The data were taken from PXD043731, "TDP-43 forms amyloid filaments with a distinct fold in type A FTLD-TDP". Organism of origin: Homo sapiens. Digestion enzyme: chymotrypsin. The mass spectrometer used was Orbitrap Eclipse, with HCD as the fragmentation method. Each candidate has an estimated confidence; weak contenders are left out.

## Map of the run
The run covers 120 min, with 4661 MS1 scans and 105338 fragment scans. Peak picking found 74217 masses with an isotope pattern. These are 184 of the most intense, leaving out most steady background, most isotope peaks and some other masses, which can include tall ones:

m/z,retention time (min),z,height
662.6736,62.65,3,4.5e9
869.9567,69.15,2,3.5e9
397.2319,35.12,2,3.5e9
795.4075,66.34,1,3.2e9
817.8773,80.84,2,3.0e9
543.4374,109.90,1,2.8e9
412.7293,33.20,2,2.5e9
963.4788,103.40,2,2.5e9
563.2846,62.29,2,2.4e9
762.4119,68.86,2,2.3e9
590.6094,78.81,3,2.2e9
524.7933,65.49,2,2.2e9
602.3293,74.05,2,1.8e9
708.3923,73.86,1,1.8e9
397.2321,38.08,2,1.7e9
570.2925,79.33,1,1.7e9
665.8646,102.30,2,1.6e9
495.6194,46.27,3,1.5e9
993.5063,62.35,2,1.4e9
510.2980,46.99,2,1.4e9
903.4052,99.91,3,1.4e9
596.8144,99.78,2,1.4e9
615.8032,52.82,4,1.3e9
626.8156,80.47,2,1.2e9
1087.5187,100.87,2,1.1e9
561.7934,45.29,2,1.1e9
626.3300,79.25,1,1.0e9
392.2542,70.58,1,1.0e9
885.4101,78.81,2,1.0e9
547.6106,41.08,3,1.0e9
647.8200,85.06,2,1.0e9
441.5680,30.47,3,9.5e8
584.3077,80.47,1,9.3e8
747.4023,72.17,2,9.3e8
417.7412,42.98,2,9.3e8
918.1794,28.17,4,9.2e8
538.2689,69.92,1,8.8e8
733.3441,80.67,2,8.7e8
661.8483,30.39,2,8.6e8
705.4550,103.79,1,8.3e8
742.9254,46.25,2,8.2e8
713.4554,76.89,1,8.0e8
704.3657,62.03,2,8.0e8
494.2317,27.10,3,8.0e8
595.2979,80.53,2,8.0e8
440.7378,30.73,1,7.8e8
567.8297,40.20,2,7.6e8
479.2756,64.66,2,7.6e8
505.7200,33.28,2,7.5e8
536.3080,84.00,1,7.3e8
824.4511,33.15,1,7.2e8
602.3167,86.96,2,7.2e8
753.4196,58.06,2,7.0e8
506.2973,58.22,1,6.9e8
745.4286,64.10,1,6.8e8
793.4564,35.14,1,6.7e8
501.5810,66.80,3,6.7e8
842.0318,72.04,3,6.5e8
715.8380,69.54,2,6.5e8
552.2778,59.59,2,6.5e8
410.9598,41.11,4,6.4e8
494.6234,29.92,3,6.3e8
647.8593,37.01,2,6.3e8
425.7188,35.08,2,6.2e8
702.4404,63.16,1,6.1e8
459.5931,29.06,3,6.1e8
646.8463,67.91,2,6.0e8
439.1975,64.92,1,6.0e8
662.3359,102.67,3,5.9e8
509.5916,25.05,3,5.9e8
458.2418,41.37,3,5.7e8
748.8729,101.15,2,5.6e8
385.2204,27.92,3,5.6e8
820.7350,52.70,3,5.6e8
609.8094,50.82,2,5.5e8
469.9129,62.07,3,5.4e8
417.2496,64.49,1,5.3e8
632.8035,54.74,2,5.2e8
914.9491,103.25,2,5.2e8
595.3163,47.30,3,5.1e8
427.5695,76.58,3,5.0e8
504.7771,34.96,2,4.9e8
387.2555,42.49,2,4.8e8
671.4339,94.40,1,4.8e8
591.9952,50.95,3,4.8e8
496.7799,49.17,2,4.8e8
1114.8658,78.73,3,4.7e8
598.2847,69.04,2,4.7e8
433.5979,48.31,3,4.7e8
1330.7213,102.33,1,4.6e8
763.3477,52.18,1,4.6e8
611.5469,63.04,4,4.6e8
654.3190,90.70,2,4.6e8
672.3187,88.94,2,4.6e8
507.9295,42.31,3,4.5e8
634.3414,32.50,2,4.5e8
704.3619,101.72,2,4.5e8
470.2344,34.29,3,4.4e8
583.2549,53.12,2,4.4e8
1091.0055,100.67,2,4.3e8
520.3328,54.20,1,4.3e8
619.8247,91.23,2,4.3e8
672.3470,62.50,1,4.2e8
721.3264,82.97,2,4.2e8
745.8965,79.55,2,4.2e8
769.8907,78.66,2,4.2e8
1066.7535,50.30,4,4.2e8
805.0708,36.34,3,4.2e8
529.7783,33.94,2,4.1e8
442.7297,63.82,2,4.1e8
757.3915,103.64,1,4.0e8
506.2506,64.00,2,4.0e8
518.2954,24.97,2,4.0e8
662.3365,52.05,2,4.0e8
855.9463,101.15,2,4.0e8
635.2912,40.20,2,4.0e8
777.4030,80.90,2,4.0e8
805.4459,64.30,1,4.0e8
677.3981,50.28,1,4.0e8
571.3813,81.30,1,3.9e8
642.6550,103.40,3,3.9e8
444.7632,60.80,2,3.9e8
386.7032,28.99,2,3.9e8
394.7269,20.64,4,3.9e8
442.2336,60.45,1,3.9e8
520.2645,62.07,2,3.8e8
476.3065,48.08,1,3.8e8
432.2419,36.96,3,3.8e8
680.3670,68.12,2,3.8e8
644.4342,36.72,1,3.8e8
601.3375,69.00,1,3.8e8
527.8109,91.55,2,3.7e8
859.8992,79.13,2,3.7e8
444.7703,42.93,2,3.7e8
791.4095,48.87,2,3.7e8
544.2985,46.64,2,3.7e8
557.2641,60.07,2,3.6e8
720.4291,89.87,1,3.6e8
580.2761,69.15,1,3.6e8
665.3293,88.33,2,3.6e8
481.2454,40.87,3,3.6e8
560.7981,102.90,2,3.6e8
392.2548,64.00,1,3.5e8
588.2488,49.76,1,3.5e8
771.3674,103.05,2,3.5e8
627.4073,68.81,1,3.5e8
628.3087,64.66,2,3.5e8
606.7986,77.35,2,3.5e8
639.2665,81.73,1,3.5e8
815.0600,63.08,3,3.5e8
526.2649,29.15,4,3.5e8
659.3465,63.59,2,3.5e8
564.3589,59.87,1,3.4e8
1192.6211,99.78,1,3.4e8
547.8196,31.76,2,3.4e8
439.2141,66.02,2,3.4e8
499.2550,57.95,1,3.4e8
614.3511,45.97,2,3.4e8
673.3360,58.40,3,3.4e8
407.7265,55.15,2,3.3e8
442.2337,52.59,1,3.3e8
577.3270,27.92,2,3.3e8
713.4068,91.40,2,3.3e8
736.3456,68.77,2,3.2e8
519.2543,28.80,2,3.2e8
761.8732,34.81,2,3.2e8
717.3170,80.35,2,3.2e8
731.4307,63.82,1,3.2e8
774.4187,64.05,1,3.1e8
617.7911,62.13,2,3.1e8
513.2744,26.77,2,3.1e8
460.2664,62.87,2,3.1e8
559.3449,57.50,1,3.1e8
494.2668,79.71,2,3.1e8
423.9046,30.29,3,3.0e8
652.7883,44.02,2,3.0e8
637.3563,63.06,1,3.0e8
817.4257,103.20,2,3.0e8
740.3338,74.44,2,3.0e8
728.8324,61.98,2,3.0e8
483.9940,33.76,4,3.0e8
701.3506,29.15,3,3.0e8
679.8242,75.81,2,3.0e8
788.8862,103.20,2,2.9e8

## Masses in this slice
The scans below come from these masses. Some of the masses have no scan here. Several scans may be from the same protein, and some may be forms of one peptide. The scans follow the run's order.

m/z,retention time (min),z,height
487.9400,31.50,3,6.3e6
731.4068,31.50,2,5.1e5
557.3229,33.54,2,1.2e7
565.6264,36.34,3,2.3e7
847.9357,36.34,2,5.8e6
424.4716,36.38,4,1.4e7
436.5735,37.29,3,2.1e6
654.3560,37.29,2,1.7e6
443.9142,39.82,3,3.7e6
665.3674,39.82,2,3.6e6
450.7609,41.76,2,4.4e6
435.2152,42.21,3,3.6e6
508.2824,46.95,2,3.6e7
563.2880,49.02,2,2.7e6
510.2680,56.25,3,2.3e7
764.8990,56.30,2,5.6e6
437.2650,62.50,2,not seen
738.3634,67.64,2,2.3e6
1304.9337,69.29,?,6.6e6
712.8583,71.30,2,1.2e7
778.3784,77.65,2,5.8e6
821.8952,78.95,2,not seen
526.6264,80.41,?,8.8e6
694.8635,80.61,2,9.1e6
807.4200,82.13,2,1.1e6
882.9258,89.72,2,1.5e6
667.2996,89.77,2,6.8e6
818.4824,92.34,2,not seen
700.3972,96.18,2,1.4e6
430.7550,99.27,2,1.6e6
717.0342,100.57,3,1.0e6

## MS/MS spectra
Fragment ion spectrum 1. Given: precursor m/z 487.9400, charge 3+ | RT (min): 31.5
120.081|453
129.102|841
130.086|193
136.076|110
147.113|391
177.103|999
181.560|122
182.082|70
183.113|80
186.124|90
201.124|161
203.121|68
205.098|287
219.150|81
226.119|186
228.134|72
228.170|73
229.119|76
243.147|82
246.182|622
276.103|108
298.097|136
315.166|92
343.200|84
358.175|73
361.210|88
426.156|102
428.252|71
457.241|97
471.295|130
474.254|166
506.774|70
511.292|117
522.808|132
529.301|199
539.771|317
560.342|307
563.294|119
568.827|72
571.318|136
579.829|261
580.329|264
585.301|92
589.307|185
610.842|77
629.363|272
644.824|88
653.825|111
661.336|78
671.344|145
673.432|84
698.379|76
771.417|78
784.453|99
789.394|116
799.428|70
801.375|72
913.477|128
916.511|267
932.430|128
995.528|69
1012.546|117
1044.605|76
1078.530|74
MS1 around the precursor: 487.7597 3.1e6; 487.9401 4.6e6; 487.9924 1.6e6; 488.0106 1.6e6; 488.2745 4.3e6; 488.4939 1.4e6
Peptide call: GFVNKDQIAKDVK (confidence 99%)
Explained peaks: 177.10 (a2), 129.10 (y1-H2O), 246.18 (y2), 120.08 (Imm-F), 147.11 (y1), 560.34 (y5), 205.10 (b2), 629.36 (y11²⁺), 916.51 (y8), 580.33 (y10²⁺ M+1), 579.83 (y10²⁺), 130.09 (y1-NH3), 571.32 (y10-NH3²⁺), 522.81 (y9²⁺), 471.30 (y4-H2O), 789.39 (b7), 784.45 (y7-NH3), 457.24 (int(VNKD)), 315.17 (int(AKD)), 361.21 (y3), 673.43 (y6), 343.20 (y3-H2O), 243.15 (int(NK)), 661.34 (b6), 1044.61 (y9), 358.18 (int(NKD)), 228.17 (y2-H2O), 428.25 (int(IAKD))

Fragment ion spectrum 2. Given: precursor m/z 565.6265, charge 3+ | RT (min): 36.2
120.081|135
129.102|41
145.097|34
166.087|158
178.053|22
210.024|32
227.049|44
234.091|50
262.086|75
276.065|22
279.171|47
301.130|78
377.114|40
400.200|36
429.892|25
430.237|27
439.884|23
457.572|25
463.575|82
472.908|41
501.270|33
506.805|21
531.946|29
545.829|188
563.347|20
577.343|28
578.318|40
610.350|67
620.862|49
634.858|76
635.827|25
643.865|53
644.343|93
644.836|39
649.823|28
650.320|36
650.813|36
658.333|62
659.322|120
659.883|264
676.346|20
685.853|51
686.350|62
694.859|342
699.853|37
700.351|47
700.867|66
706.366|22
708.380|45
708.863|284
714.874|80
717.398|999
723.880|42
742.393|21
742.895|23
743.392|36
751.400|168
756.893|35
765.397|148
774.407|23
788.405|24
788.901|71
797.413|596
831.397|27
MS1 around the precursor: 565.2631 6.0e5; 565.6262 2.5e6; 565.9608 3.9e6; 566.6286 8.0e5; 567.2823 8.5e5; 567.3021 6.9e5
Peptide call: TC[+57.0215]DVEKRSRGQVLF (confidence 99%)
Explained peaks: 717.40 (y12²⁺), 797.41 (y13²⁺), 659.88 (y11²⁺), 545.83 (y9²⁺), 166.09 (y1), 765.40 (b13²⁺), 120.08 (Imm-F), 659.32 (b11²⁺), 262.09 (b2), 788.90 (y13-NH3²⁺), 610.35 (y10²⁺), 234.09 (a2), 279.17 (y2), 700.35 (b12-H2O²⁺ M+1), 377.11 (b3), 699.85 (b12-H2O²⁺), 650.32 (b11-H2O²⁺), 650.81 (b11-NH3²⁺), 531.95 (y13³⁺), 788.41 (y13-H2O²⁺), 276.07 (int(C[+57.0215]D))

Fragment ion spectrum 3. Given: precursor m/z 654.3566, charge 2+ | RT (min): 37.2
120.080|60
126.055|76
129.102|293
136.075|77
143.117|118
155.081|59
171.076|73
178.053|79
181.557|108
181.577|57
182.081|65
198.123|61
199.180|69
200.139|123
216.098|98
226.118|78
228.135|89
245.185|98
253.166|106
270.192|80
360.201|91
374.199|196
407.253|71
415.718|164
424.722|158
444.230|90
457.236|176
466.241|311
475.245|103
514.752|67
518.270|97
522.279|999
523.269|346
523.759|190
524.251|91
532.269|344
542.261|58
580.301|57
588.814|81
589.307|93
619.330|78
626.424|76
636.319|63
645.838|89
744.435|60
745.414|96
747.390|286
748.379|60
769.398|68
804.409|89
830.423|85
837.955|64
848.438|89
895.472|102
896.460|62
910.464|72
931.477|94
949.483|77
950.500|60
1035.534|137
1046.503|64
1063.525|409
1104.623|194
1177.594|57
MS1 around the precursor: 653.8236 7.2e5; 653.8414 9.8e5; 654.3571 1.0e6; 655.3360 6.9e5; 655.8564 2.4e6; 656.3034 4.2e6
Peptide call: LRHDPQTTNLL (confidence 99%)
Explained peaks: 522.28 (b4), 1063.53 (b9), 523.27 (b9-H2O²⁺), 532.27 (b9²⁺), 466.24 (b8-H2O²⁺), 747.39 (b6), 374.20 (b6²⁺), 523.76 (b9-NH3²⁺), 415.72 (b7-H2O²⁺), 424.72 (b7²⁺), 1035.53 (a9), 200.14 (int(NL-CO)), 253.17 (b2-NH3), 475.25 (b8²⁺), 216.10 (int(TN)), 245.19 (y2), 931.48 (b8-H2O), 589.31 (y10-NH3²⁺), 848.44 (b7), 645.84 (p-NH3²⁺), 228.14 (int(NL)), 830.42 (b7-H2O), 588.81 (b10²⁺), 270.19 (b2), 619.33 (b5), 226.12 (int(PQ)), 949.48 (b8), 407.25 (b3), 1046.50 (b9-NH3), 198.12 (int(PQ-CO)), 1177.59 (y10-NH3), 580.30 (b10-NH3²⁺)

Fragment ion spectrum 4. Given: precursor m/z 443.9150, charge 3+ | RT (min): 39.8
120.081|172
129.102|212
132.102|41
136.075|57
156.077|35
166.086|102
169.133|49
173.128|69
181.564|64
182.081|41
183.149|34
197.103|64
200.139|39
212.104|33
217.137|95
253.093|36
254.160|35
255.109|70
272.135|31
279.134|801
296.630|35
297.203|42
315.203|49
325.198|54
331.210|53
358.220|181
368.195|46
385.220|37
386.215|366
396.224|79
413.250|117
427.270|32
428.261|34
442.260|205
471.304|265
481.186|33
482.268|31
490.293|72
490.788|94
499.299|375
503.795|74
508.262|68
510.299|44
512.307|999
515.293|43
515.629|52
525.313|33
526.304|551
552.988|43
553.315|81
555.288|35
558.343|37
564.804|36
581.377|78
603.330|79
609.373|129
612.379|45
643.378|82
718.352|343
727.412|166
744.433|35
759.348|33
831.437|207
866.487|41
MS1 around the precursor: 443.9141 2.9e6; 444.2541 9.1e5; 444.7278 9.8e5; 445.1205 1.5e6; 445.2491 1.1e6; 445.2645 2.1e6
Peptide call: RASALIDRPAPY (confidence 99%)
Explained peaks: 279.13 (y2), 526.30 (b10²⁺), 499.30 (b5), 386.22 (b4), 718.35 (y6), 471.30 (a5), 831.44 (y7), 442.26 (b8²⁺), 358.22 (a4), 727.41 (b7), 490.79 (b9²⁺), 603.33 (y5), 136.08 (Imm-Y), 325.20 (int(RPA)), 612.38 (b6), 866.49 (b8-NH3), 182.08 (y1), 385.22 (int(IDR)), 254.16 (int(RP)), 272.14 (int(DR)), 482.27 (b5-NH3)

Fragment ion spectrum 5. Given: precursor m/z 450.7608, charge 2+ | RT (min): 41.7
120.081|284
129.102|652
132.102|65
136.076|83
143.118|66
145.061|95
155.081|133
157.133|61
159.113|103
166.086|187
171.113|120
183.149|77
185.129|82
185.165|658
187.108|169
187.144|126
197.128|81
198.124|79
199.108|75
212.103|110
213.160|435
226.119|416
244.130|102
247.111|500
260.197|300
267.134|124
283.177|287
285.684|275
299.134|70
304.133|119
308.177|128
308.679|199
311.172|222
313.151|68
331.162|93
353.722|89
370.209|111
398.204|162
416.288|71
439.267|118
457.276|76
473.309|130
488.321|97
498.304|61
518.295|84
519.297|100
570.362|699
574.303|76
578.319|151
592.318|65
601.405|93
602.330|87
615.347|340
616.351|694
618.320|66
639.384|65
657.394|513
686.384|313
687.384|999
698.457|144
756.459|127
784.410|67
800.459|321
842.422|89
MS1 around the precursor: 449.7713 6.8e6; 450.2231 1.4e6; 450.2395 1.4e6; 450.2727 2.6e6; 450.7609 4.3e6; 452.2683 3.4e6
Peptide call: GSVSPGGVKL (confidence 99%)
Explained peaks: 570.36 (y6), 657.39 (y7), 226.12 (b3-H2O), 260.20 (y2), 285.68 (y6²⁺), 311.17 (int(PGGV)), 473.31 (y5), 756.46 (y8), 439.27 (int(PGGVK)), 212.10 (int(PGG)), 244.13 (b3), 145.06 (b2), 331.16 (b4), 416.29 (y4), 299.13 (int(SPGG)), 313.15 (b4-H2O), 132.10 (y1), 639.38 (y7-H2O)

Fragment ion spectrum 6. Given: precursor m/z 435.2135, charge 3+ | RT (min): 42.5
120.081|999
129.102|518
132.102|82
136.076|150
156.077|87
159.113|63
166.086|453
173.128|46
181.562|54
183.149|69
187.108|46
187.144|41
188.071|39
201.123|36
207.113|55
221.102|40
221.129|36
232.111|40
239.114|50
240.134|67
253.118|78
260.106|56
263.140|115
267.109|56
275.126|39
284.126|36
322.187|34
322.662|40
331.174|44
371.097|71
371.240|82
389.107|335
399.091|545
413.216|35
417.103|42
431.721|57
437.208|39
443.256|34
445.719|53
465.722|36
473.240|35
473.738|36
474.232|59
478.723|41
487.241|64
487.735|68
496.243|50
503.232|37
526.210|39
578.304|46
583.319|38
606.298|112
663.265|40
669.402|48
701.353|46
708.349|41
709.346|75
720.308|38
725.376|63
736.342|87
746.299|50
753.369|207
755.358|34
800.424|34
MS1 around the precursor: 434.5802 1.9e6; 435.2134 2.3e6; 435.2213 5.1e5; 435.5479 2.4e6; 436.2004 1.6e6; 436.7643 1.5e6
Peptide call: KVC[+57.0215]VEHHTFF (confidence 90%)
Explained peaks: 120.08 (Imm-F), 166.09 (y1), 753.37 (b6), 736.34 (b6-NH3), 487.74 (b8-NH3²⁺), 487.24 (b8-H2O²⁺), 725.38 (a6), 445.72 (b7²⁺), 496.24 (b8²⁺), 437.21 (b7-NH3²⁺), 526.21 (int(C[+57.0215]VEH))

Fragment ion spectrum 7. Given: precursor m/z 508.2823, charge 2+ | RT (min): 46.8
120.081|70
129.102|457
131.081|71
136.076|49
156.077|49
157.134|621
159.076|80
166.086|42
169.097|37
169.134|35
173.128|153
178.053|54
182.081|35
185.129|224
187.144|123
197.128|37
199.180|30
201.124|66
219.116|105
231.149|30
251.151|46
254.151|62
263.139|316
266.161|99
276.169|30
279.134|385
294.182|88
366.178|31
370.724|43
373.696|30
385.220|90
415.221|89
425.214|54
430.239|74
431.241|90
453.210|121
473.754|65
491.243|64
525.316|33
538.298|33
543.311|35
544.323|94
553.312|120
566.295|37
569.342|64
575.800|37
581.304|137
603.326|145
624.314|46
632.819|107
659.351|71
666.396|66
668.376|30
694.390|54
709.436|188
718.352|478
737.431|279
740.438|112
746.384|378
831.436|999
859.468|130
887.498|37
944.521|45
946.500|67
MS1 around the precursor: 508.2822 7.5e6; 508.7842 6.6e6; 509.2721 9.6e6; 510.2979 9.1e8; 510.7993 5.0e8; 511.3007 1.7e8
Relative to scan 4, the neutral mass is about 314.17 Da lighter. Recurring here: that scan's y1, y2, y5, y6 and y7. Shifted by that mass: scan 4's b5 to 185.13 (b2 here).
Peptide call: ALIDRPAPY (confidence 99%)
Explained peaks: 831.44 (y7), 157.13 (a2), 718.35 (y6), 279.13 (y2), 737.43 (b7), 185.13 (b2), 709.44 (a7), 603.33 (y5), 385.22 (int(IDR)), 666.40 (b6), 569.34 (b5), 136.08 (Imm-Y), 944.52 (y8), 169.10 (int(PA)), 182.08 (y1), 276.17 (b5-H2O²⁺)

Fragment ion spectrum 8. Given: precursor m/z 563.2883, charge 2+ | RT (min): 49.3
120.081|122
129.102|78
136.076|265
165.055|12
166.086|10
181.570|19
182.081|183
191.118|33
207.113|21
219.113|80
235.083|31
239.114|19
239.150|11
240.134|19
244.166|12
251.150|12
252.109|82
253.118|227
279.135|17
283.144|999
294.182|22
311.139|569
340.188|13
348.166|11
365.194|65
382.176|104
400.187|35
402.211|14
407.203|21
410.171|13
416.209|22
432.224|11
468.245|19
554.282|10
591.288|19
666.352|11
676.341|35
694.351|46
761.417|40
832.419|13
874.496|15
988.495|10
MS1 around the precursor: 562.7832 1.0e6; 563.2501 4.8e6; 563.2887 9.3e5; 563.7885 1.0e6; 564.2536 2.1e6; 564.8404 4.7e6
Peptide call: HTGLVDAHLY (confidence 99%)
Explained peaks: 136.08 (Imm-Y), 182.08 (y1), 694.35 (b7), 676.34 (b7-H2O), 416.21 (b8²⁺), 407.20 (b8-H2O²⁺), 239.11 (b2), 666.35 (a7), 432.22 (y3), 554.28 (p-H2O²⁺)

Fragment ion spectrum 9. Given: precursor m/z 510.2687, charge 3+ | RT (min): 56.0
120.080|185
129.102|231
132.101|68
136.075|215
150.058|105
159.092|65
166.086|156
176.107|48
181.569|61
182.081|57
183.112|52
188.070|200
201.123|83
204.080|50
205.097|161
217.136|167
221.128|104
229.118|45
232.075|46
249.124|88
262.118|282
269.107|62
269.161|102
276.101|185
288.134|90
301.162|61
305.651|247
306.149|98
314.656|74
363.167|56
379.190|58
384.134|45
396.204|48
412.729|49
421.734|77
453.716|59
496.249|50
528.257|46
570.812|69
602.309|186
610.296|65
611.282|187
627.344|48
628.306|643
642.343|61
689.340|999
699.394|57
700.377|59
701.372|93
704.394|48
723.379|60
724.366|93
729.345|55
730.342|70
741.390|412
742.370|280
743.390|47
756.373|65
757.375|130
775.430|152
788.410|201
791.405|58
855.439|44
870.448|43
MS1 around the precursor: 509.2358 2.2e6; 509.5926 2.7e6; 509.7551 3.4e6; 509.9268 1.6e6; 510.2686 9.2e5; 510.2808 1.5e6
Peptide call: QLRDDIVSGRLPC[+57.0215] (confidence 99%)
Explained peaks: 689.34 (y6), 628.31 (b5), 741.39 (b6), 305.65 (b5-H2O²⁺), 788.41 (y7), 611.28 (b5-NH3), 602.31 (y5), 276.10 (y2), 724.37 (b6-NH3), 201.12 (int(DI-CO)), 314.66 (b5²⁺), 570.81 (b10²⁺), 610.30 (b5-H2O), 301.16 (int(SGR)), 723.38 (b6-H2O), 496.25 (b4-NH3), 528.26 (y4-NH3), 229.12 (int(DI))

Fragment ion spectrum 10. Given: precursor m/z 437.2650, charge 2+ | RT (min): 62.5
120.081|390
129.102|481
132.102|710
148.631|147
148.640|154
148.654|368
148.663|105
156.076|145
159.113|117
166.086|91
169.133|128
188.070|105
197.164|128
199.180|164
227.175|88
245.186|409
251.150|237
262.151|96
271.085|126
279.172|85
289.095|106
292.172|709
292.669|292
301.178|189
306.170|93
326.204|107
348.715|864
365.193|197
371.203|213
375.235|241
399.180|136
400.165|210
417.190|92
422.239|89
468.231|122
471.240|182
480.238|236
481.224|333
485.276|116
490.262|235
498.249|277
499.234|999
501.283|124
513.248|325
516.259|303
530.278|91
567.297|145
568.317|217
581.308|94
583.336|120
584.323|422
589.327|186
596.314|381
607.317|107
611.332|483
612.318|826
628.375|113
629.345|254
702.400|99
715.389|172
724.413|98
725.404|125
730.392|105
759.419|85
Peptide call: QC[+57.0215]KVILL (confidence 99%)
Explained peaks: 499.23 (b4-NH3), 612.32 (b5-NH3), 132.10 (y1), 611.33 (b5-H2O), 245.19 (y2), 516.26 (b4), 498.25 (b4-H2O), 629.35 (b5), 400.17 (b3-NH3), 399.18 (b3-H2O), 271.09 (b2-H2O), 725.40 (b6-NH3), 501.28 (int(C[+57.0215]KVI)), 289.10 (b2), 724.41 (b6-H2O), 306.17 (b5-H2O²⁺), 417.19 (b3), 227.18 (y2-H2O)

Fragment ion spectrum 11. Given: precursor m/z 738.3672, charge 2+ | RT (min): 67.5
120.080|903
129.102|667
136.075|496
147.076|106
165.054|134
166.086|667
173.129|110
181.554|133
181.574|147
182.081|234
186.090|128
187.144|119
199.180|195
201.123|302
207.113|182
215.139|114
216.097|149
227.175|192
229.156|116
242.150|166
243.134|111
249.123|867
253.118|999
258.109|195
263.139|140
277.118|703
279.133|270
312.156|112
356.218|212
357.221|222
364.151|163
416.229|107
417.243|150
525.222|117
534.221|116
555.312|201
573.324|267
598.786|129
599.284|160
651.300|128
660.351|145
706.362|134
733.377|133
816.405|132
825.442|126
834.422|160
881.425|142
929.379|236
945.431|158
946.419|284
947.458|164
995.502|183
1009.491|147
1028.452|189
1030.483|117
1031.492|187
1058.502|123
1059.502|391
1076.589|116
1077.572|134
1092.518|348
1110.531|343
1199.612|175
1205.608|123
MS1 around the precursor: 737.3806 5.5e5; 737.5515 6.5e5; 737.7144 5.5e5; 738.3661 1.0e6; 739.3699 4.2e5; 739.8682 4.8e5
Peptide call: FESSTVKTETISF (confidence 99%)
Explained peaks: 253.12 (y2), 120.08 (Imm-F), 249.12 (a2), 277.12 (b2), 166.09 (y1), 1092.52 (b10-H2O), 1110.53 (b10), 1199.61 (y11), 364.15 (b3), 1009.49 (b9), 651.30 (b6), 825.44 (y7), 1205.61 (b11-H2O), 534.22 (b5-H2O)

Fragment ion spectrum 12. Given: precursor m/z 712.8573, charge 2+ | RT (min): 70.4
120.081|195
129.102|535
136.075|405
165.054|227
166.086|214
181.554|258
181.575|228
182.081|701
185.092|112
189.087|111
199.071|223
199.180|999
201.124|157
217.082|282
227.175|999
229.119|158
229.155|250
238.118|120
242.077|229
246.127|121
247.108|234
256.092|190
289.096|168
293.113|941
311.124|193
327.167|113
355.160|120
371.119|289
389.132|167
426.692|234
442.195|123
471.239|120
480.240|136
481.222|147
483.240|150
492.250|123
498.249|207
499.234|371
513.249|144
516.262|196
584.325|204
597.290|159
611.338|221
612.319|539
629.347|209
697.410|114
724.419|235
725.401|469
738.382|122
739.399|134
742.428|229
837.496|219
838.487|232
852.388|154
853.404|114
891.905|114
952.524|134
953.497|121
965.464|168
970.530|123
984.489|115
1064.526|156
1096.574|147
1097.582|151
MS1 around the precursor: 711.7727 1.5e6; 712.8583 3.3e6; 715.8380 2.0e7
Against scan 10, the neutral mass is about 551.18 Da heavier. The peaks in common include scan 10's b2, b4 and b5.
Peptide call: QC[+57.0215]KVILLDGSEY (confidence 99%)
Explained peaks: 227.18 (int(IL)), 199.18 (int(IL-CO)), 293.11 (y2-H2O), 182.08 (y1), 612.32 (b5-NH3), 725.40 (b6-NH3), 136.08 (Imm-Y), 499.23 (b4-NH3), 217.08 (int(SE)), 724.42 (b6-H2O), 838.49 (b7-NH3), 742.43 (b6), 199.07 (int(SE-H2O)), 611.34 (b5-H2O), 837.50 (b7-H2O), 629.35 (b5), 498.25 (b4-H2O), 516.26 (b4), 311.12 (y2), 289.10 (b2), 389.13 (int(DGSE)), 229.12 (int(LD)), 201.12 (int(LD-CO)), 1097.58 (b10-NH3), 1096.57 (b10-H2O), 952.52 (b8-H2O), 970.53 (b8), 953.50 (b8-NH3), 189.09 (int(SE-CO))

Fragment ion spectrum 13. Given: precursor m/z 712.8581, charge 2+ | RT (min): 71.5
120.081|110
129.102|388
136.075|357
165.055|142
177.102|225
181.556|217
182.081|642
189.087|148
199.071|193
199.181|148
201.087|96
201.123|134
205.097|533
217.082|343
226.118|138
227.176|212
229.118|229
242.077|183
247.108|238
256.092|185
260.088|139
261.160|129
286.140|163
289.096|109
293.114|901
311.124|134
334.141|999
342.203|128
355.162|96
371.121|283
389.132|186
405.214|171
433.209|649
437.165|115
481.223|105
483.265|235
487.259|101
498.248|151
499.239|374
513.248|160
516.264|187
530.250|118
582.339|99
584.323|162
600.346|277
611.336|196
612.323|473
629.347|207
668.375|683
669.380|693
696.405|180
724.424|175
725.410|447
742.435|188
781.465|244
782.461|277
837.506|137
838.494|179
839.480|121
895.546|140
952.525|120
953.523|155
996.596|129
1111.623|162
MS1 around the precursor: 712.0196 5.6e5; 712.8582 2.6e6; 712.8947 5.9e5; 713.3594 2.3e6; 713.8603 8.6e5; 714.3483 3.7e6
The same precursor as scan 12. Recurring here: scan 12's b2, b4, b5, b6, y1 and y2.
Peptide call: QC[+57.0215]KVILLDGSEY (confidence 99%)
Explained peaks: 293.11 (y2-H2O), 182.08 (y1), 612.32 (b5-NH3), 725.41 (b6-NH3), 499.24 (b4-NH3), 136.08 (Imm-Y), 629.35 (b5), 611.34 (b5-H2O), 742.44 (b6), 516.26 (b4), 389.13 (int(DGSE)), 242.08 (int(DGS-H2O)), 838.49 (b7-NH3), 724.42 (b6-H2O), 286.14 (int(LDG)), 953.52 (b8-NH3), 498.25 (b4-H2O), 260.09 (int(DGS)), 837.51 (b7-H2O), 311.12 (y2), 342.20 (int(LLD)), 952.53 (b8-H2O), 437.17 (y4-H2O), 289.10 (b2)

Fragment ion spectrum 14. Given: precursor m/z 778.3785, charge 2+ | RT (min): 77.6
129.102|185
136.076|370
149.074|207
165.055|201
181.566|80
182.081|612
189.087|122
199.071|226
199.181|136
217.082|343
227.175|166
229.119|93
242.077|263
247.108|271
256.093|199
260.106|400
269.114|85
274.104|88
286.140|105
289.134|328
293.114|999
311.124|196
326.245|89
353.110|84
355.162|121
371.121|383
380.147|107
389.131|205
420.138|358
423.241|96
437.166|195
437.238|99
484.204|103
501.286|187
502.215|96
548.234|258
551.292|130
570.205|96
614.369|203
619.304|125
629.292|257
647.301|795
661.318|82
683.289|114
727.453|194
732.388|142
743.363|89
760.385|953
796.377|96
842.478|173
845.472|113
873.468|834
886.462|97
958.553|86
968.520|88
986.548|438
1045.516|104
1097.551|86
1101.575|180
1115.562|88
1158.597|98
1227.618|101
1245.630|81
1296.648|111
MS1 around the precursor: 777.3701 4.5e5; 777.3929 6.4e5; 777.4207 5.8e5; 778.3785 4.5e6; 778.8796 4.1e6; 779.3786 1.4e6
Relative to scan 13, this peptide measures about 131.04 Da heavier. The peaks in common include scan 13's y1 and y2. Moved by the same mass: that scan's b2 to 420.14 (b3 here), b4 to 647.30 (b5 here), b5 to 760.39 (b6 here), b6 to 873.47 (b7 here).
Peptide call: MQC[+57.0215]KVILLDGSEY (confidence 99%)
Explained peaks: 293.11 (y2-H2O), 760.39 (b6), 873.47 (b7), 647.30 (b5), 182.08 (y1), 986.55 (b8), 260.11 (b2), 136.08 (Imm-Y), 420.14 (b3), 217.08 (int(SE)), 289.13 (int(C[+57.0215]K)), 548.23 (b4), 629.29 (b5-H2O), 199.07 (int(SE-H2O)), 389.13 (int(DGSE)), 256.09 (int(GSE-H2O)), 311.12 (y2), 437.17 (y4-H2O), 501.29 (int(C[+57.0215]KVI)), 1101.58 (b9), 227.18 (int(IL)), 732.39 (a6), 199.18 (int(IL-CO)), 551.29 (b9²⁺), 619.30 (a5), 189.09 (int(SE-CO)), 683.29 (y6), 845.47 (a7), 1296.65 (y11), 380.15 (y3-H2O), 286.14 (int(LDG)), 1227.62 (b11-H2O), 437.24 (b7²⁺), 1158.60 (b10), 570.21 (y5), 796.38 (y7), 229.12 (int(LD)), 326.25 (int(VIL)), 743.36 (b6-NH3), 274.10 (int(GSE)), 958.55 (a8), 1245.63 (b11)

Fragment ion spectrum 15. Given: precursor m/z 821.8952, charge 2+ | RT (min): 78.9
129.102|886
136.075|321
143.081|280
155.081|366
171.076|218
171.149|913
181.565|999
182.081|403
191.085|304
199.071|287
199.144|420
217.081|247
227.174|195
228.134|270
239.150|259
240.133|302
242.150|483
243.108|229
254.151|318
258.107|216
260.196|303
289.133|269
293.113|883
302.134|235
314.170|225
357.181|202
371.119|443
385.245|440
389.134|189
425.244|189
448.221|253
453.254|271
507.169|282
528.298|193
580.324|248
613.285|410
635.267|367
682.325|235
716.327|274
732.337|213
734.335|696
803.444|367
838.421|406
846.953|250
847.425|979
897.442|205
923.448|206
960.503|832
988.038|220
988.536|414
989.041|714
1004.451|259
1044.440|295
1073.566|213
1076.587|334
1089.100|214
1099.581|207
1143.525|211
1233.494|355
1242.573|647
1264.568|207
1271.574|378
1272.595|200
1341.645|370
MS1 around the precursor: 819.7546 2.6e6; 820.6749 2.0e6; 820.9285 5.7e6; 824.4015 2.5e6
Against scan 14, this peptide measures about 87.03 Da heavier. Recurring here: scan 14's y1. Shifted by that mass: that scan's b3 to 507.17 (b4 here), b4 to 635.27 (b5 here), b5 to 734.34 (b6 here), b6 to 847.43 (b7 here), b7 to 960.50 (b8 here).
Peptide call: SMQC[+57.0215]KVILLDGSEY (confidence 99%)
Explained peaks: 847.43 (b7), 293.11 (y2-H2O), 960.50 (b8), 734.34 (b6), 182.08 (y1), 635.27 (b5), 136.08 (Imm-Y), 191.09 (a2), 507.17 (b4), 716.33 (b6-H2O), 528.30 (b9-H2O²⁺), 389.13 (int(DGSE))

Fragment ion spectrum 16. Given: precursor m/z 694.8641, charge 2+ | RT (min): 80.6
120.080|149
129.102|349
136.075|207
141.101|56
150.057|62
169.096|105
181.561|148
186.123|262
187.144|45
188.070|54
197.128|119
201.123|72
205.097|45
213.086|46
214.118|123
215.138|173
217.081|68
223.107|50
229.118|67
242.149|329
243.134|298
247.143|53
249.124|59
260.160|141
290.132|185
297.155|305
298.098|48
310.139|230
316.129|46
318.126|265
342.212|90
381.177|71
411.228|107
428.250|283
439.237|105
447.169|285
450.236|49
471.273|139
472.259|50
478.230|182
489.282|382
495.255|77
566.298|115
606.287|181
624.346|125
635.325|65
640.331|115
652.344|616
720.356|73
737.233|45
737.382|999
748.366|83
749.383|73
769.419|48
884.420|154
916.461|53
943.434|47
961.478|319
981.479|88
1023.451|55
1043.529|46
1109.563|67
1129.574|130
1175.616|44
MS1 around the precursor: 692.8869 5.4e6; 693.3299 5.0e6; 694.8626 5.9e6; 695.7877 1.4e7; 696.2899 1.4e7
Peptide call: NVKFYPPDPAQL (confidence 99%)
Explained peaks: 737.38 (y7), 652.34 (b5), 489.28 (b4), 242.15 (y2-H2O), 961.48 (b8), 297.16 (int(PAQ)), 243.13 (y2-NH3), 428.25 (y4), 186.12 (a2), 310.14 (int(PPD)), 136.08 (Imm-Y), 478.23 (int(PPDPA)), 606.29 (int(PPDPAQ)), 120.08 (Imm-F), 260.16 (y2), 471.27 (b4-H2O), 1129.57 (b10), 624.35 (a5), 214.12 (b2), 640.33 (y6), 411.23 (y4-NH3), 439.24 (int(KFY)), 169.10 (int(PA)), 342.21 (b3), 720.36 (y7-NH3), 381.18 (int(PDPA)), 635.33 (b5-NH3), 141.10 (int(PA-CO)), 472.26 (b4-NH3), 213.09 (int(PD)), 1175.62 (y10)

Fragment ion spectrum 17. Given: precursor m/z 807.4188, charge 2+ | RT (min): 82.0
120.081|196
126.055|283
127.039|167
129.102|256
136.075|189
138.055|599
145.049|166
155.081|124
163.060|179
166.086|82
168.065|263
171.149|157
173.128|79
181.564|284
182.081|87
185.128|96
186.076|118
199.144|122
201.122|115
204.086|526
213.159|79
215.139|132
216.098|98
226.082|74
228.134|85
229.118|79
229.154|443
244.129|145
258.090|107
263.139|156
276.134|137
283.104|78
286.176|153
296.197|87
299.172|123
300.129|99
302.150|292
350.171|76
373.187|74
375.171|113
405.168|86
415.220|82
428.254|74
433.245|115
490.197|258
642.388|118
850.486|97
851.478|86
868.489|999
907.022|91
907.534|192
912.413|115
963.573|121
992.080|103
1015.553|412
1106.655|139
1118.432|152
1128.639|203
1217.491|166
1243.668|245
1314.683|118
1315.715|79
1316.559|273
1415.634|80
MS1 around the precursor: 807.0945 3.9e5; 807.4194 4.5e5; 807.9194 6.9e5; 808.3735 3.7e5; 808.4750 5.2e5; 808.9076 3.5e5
Peptide call: GNQADLFPEGTIRPV (confidence 99%)
Explained peaks: 868.49 (y8), 1015.55 (y9), 1243.67 (y11), 1128.64 (y10), 120.08 (Imm-F), 215.14 (y2), 642.39 (y6), 1314.68 (y12), 300.13 (b3), 850.49 (y8-H2O), 283.10 (b3-NH3)

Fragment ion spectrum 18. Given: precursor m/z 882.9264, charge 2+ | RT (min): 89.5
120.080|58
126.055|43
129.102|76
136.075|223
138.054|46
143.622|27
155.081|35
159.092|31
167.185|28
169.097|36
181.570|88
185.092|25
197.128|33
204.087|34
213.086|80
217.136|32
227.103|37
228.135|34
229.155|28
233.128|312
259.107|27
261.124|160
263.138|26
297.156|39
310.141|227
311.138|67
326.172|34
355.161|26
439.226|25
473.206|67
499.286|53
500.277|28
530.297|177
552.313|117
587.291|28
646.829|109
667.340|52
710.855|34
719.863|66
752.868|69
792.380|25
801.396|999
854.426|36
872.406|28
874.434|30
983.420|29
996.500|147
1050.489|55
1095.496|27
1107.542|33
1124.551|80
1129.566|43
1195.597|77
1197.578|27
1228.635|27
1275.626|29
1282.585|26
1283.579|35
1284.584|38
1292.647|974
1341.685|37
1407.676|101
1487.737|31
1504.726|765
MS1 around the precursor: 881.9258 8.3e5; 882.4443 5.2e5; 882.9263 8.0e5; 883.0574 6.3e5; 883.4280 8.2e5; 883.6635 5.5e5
Peptide call: YPPDPAQLSEDITRY (confidence 99%)
Explained peaks: 801.40 (y14²⁺), 1292.65 (y11), 1504.73 (y13), 233.13 (a2), 310.14 (int(PPD)), 136.08 (Imm-Y), 261.12 (b2), 996.50 (y8), 552.31 (y4), 646.83 (y11²⁺), 1407.68 (y12), 1124.55 (y9), 213.09 (int(PD)), 1195.60 (y10), 752.87 (y13²⁺), 473.21 (b4), 667.34 (y5), 297.16 (int(PAQ)), 169.10 (int(PA)), 1107.54 (y9-NH3), 1275.63 (y11-NH3), 439.23 (y3), 792.38 (b14²⁺), 185.09 (int(PD-CO))

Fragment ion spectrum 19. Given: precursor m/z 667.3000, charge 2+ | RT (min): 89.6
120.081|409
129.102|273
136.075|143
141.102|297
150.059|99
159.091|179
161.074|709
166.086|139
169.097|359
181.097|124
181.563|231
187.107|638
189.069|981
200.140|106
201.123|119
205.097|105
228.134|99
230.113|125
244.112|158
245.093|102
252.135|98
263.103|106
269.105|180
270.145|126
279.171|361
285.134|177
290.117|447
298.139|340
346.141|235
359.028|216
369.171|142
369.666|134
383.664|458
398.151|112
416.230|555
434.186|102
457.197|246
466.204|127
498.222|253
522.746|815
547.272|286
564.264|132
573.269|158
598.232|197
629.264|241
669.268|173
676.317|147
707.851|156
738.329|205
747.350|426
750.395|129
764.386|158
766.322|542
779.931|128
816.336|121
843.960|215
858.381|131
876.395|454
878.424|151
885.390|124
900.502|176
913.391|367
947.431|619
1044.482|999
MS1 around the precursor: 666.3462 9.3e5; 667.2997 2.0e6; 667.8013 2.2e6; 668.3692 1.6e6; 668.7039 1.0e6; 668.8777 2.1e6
Peptide call: GMTPAEAEMHFL (confidence 99%)
Explained peaks: 1044.48 (y9), 189.07 (b2), 522.75 (y9²⁺), 161.07 (a2), 947.43 (y8), 416.23 (y3), 876.40 (y7), 290.12 (b3), 747.35 (y6), 120.08 (Imm-F), 279.17 (y2), 169.10 (int(PA)), 298.14 (int(PAE)), 141.10 (int(PA-CO)), 547.27 (y4), 498.22 (int(PAEAE)), 629.26 (int(PAEAEM)), 269.11 (int(MH)), 285.13 (int(HF)), 573.27 (y10²⁺), 676.32 (y5), 564.26 (y10-H2O²⁺), 858.38 (y7-H2O), 270.15 (int(TPA)), 398.15 (int(EMH)), 252.14 (int(TPA-H2O))

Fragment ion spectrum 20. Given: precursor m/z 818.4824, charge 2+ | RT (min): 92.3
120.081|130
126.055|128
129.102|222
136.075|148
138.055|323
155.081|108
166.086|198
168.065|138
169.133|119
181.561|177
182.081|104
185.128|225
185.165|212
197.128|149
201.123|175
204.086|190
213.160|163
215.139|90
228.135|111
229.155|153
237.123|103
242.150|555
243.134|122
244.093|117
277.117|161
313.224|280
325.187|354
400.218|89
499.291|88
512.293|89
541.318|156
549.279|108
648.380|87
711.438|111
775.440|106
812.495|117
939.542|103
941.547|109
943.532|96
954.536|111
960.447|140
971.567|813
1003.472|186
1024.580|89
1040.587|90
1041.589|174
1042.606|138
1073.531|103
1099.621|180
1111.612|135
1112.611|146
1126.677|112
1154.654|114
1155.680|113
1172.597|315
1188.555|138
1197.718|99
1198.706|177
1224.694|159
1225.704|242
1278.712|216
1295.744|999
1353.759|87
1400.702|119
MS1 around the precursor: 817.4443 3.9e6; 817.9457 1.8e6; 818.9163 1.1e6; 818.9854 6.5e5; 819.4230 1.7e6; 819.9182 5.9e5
Peptide call: IAGVPVQPVLIRYPN (confidence 99%)
Explained peaks: 1295.74 (y11), 971.57 (y8), 242.15 (b3), 325.19 (int(PVQ)), 185.13 (b2), 1278.71 (y11-NH3), 1099.62 (y9), 1198.71 (y10), 136.08 (Imm-Y), 954.54 (y8-NH3), 228.14 (int(AGV)), 549.28 (y4), 775.44 (y6), 648.38 (y11²⁺)

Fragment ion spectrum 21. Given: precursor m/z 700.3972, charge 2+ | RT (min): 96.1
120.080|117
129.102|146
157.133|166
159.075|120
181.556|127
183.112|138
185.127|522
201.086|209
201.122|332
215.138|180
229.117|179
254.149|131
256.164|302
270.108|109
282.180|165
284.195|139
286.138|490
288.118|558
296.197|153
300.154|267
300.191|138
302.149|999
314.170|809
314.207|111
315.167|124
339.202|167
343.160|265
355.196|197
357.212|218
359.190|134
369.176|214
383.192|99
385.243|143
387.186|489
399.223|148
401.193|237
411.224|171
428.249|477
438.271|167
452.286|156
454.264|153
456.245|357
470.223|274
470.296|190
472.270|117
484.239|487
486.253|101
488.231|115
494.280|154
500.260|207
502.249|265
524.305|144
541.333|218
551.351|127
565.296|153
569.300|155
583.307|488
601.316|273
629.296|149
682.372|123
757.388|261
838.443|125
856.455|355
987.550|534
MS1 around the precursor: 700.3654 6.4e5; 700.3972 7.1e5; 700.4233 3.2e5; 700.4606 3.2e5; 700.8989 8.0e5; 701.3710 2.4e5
Peptide call: LAEVPTMAVEKVL (confidence 90%)
Explained peaks: 314.17 (b3), 987.55 (y9), 185.13 (b2), 470.30 (y4-H2O), 157.13 (a2), 494.28 (y9²⁺)

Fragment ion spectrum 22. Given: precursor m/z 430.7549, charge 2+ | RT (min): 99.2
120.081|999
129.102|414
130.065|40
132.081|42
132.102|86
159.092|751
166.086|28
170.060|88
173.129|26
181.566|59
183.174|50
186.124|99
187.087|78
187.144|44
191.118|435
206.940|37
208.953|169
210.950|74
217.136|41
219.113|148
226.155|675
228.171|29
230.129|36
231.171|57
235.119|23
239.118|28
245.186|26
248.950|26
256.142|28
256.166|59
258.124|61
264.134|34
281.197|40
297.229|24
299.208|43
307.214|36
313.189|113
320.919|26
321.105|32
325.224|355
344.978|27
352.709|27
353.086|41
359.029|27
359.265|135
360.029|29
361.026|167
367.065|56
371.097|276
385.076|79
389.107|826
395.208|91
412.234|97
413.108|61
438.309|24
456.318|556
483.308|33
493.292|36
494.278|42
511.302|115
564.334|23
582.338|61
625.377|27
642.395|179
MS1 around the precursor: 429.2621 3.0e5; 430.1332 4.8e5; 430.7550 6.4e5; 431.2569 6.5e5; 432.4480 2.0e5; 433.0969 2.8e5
Peptide call: FAWPKVL (confidence 99%)
Explained peaks: 120.08 (Imm-F), 159.09 (Imm-W), 226.16 (int(PK)), 456.32 (y4), 191.12 (a2), 325.22 (int(PKV)), 642.40 (y5), 219.11 (b2), 359.27 (y3), 511.30 (int(WPKV)), 313.19 (y5-NH3²⁺), 412.23 (int(WPK)), 132.10 (y1), 258.12 (int(AW)), 231.17 (y2), 230.13 (int(AW-CO)), 228.17 (int(KV)), 625.38 (y5-NH3), 438.31 (y4-H2O)

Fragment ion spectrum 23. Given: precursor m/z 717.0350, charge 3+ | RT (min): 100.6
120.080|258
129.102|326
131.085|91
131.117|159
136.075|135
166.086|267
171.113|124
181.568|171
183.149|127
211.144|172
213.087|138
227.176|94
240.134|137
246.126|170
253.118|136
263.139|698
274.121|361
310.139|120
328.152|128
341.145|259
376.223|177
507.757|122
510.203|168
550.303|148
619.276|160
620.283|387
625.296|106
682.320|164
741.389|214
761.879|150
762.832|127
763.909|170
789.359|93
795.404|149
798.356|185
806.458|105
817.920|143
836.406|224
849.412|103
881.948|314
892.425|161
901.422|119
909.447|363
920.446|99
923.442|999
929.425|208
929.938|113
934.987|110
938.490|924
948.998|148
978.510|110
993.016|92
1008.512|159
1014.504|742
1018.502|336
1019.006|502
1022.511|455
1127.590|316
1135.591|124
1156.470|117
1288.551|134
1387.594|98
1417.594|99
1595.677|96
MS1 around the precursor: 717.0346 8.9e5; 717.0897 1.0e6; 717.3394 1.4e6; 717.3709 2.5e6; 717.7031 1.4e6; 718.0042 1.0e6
Peptide call: LC[+57.0215]LQLRDDIVSGRLPC[+57.0215]SF (confidence 99%)
Explained peaks: 923.44 (y8), 938.49 (y16²⁺), 1014.50 (b8), 1019.01 (y17²⁺ M+1), 1022.51 (y9), 274.12 (b2), 1018.50 (y17²⁺), 1127.59 (b9), 881.95 (y15²⁺), 166.09 (y1), 120.08 (Imm-F), 836.41 (y7), 211.14 (int(LP)), 763.91 (b13²⁺), 246.13 (a2), 510.20 (y4), 949.00 (b16²⁺), 817.92 (y14²⁺), 253.12 (y2), 183.15 (int(LP-CO)), 1135.59 (y10), 507.76 (b8²⁺)

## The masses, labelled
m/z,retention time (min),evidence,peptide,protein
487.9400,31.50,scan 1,GFVNKDQIAKDVK,CD81
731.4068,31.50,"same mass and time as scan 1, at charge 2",GFVNKDQIAKDVK,CD81
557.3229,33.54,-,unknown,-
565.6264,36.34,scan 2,TC[+57.0215]DVEKRSRGQVLF,EPB41L3
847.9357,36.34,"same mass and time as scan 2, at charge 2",TC[+57.0215]DVEKRSRGQVLF,EPB41L3
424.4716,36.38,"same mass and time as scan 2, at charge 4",TC[+57.0215]DVEKRSRGQVLF,EPB41L3
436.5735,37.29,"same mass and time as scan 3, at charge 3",LRHDPQTTNLL,CD81
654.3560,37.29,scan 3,LRHDPQTTNLL,CD81
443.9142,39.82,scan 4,RASALIDRPAPY,EPB41L3
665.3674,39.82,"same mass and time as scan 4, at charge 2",RASALIDRPAPY,EPB41L3
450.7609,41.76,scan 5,GSVSPGGVKL,EPB41L3
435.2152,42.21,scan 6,KVC[+57.0215]VEHHTFF,EPB41L3 (or a close relative)
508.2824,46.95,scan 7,ALIDRPAPY,EPB41L3
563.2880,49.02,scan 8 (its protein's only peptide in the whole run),HTGLVDAHLY,EIF2B3 (rests on one peptide)
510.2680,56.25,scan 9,QLRDDIVSGRLPC[+57.0215],EPB41L3
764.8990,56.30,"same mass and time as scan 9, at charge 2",QLRDDIVSGRLPC[+57.0215],EPB41L3
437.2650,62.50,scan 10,QC[+57.0215]KVILL,EPB41L3
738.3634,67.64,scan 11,FESSTVKTETISF,EPB41L3
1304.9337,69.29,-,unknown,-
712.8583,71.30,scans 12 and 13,QC[+57.0215]KVILLDGSEY,EPB41L3
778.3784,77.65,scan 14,MQC[+57.0215]KVILLDGSEY,EPB41L3
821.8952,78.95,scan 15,SMQC[+57.0215]KVILLDGSEY,EPB41L3
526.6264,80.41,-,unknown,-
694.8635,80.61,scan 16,NVKFYPPDPAQL,EPB41L3 (or a close relative)
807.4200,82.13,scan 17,GNQADLFPEGTIRPV,POLR1C
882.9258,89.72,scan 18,YPPDPAQLSEDITRY,EPB41L3
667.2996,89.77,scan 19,GMTPAEAEMHFL,EPB41L3
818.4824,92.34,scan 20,IAGVPVQPVLIRYPN,LPCAT4
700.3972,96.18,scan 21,LAEVPTMAVEKVL,POLR1C
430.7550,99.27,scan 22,FAWPKVL,EPB41L3
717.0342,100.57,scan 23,LC[+57.0215]LQLRDDIVSGRLPC[+57.0215]SF,EPB41L3

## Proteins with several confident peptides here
- Scans 1 and 3: 2 peptides of CD81 antigen (CD81, P60033). These scans cover residues 35-45 and 112-124 of its 236 residues.
- Scans 2, 4, 5, 6, 7, 9, 10, 11, 12, 13, 14, 15, 16, 18, 19, 22 and 23: 16 peptides of Band 4.1-like protein 3 (EPB41L3, Q9Y2J2). These scans cover residues 109-136, 185-203, 205-222, 276-287, 332-338, 378-387, 418-429 and 946-968 of its 1087 residues. 2 of the peptides could also come from a close relative.
- Scans 17 and 21: 2 peptides of DNA-directed RNA polymerases I and III subunit RPAC1 (POLR1C, O15160). These scans cover residues 81-93 and 179-193 of its 346 residues.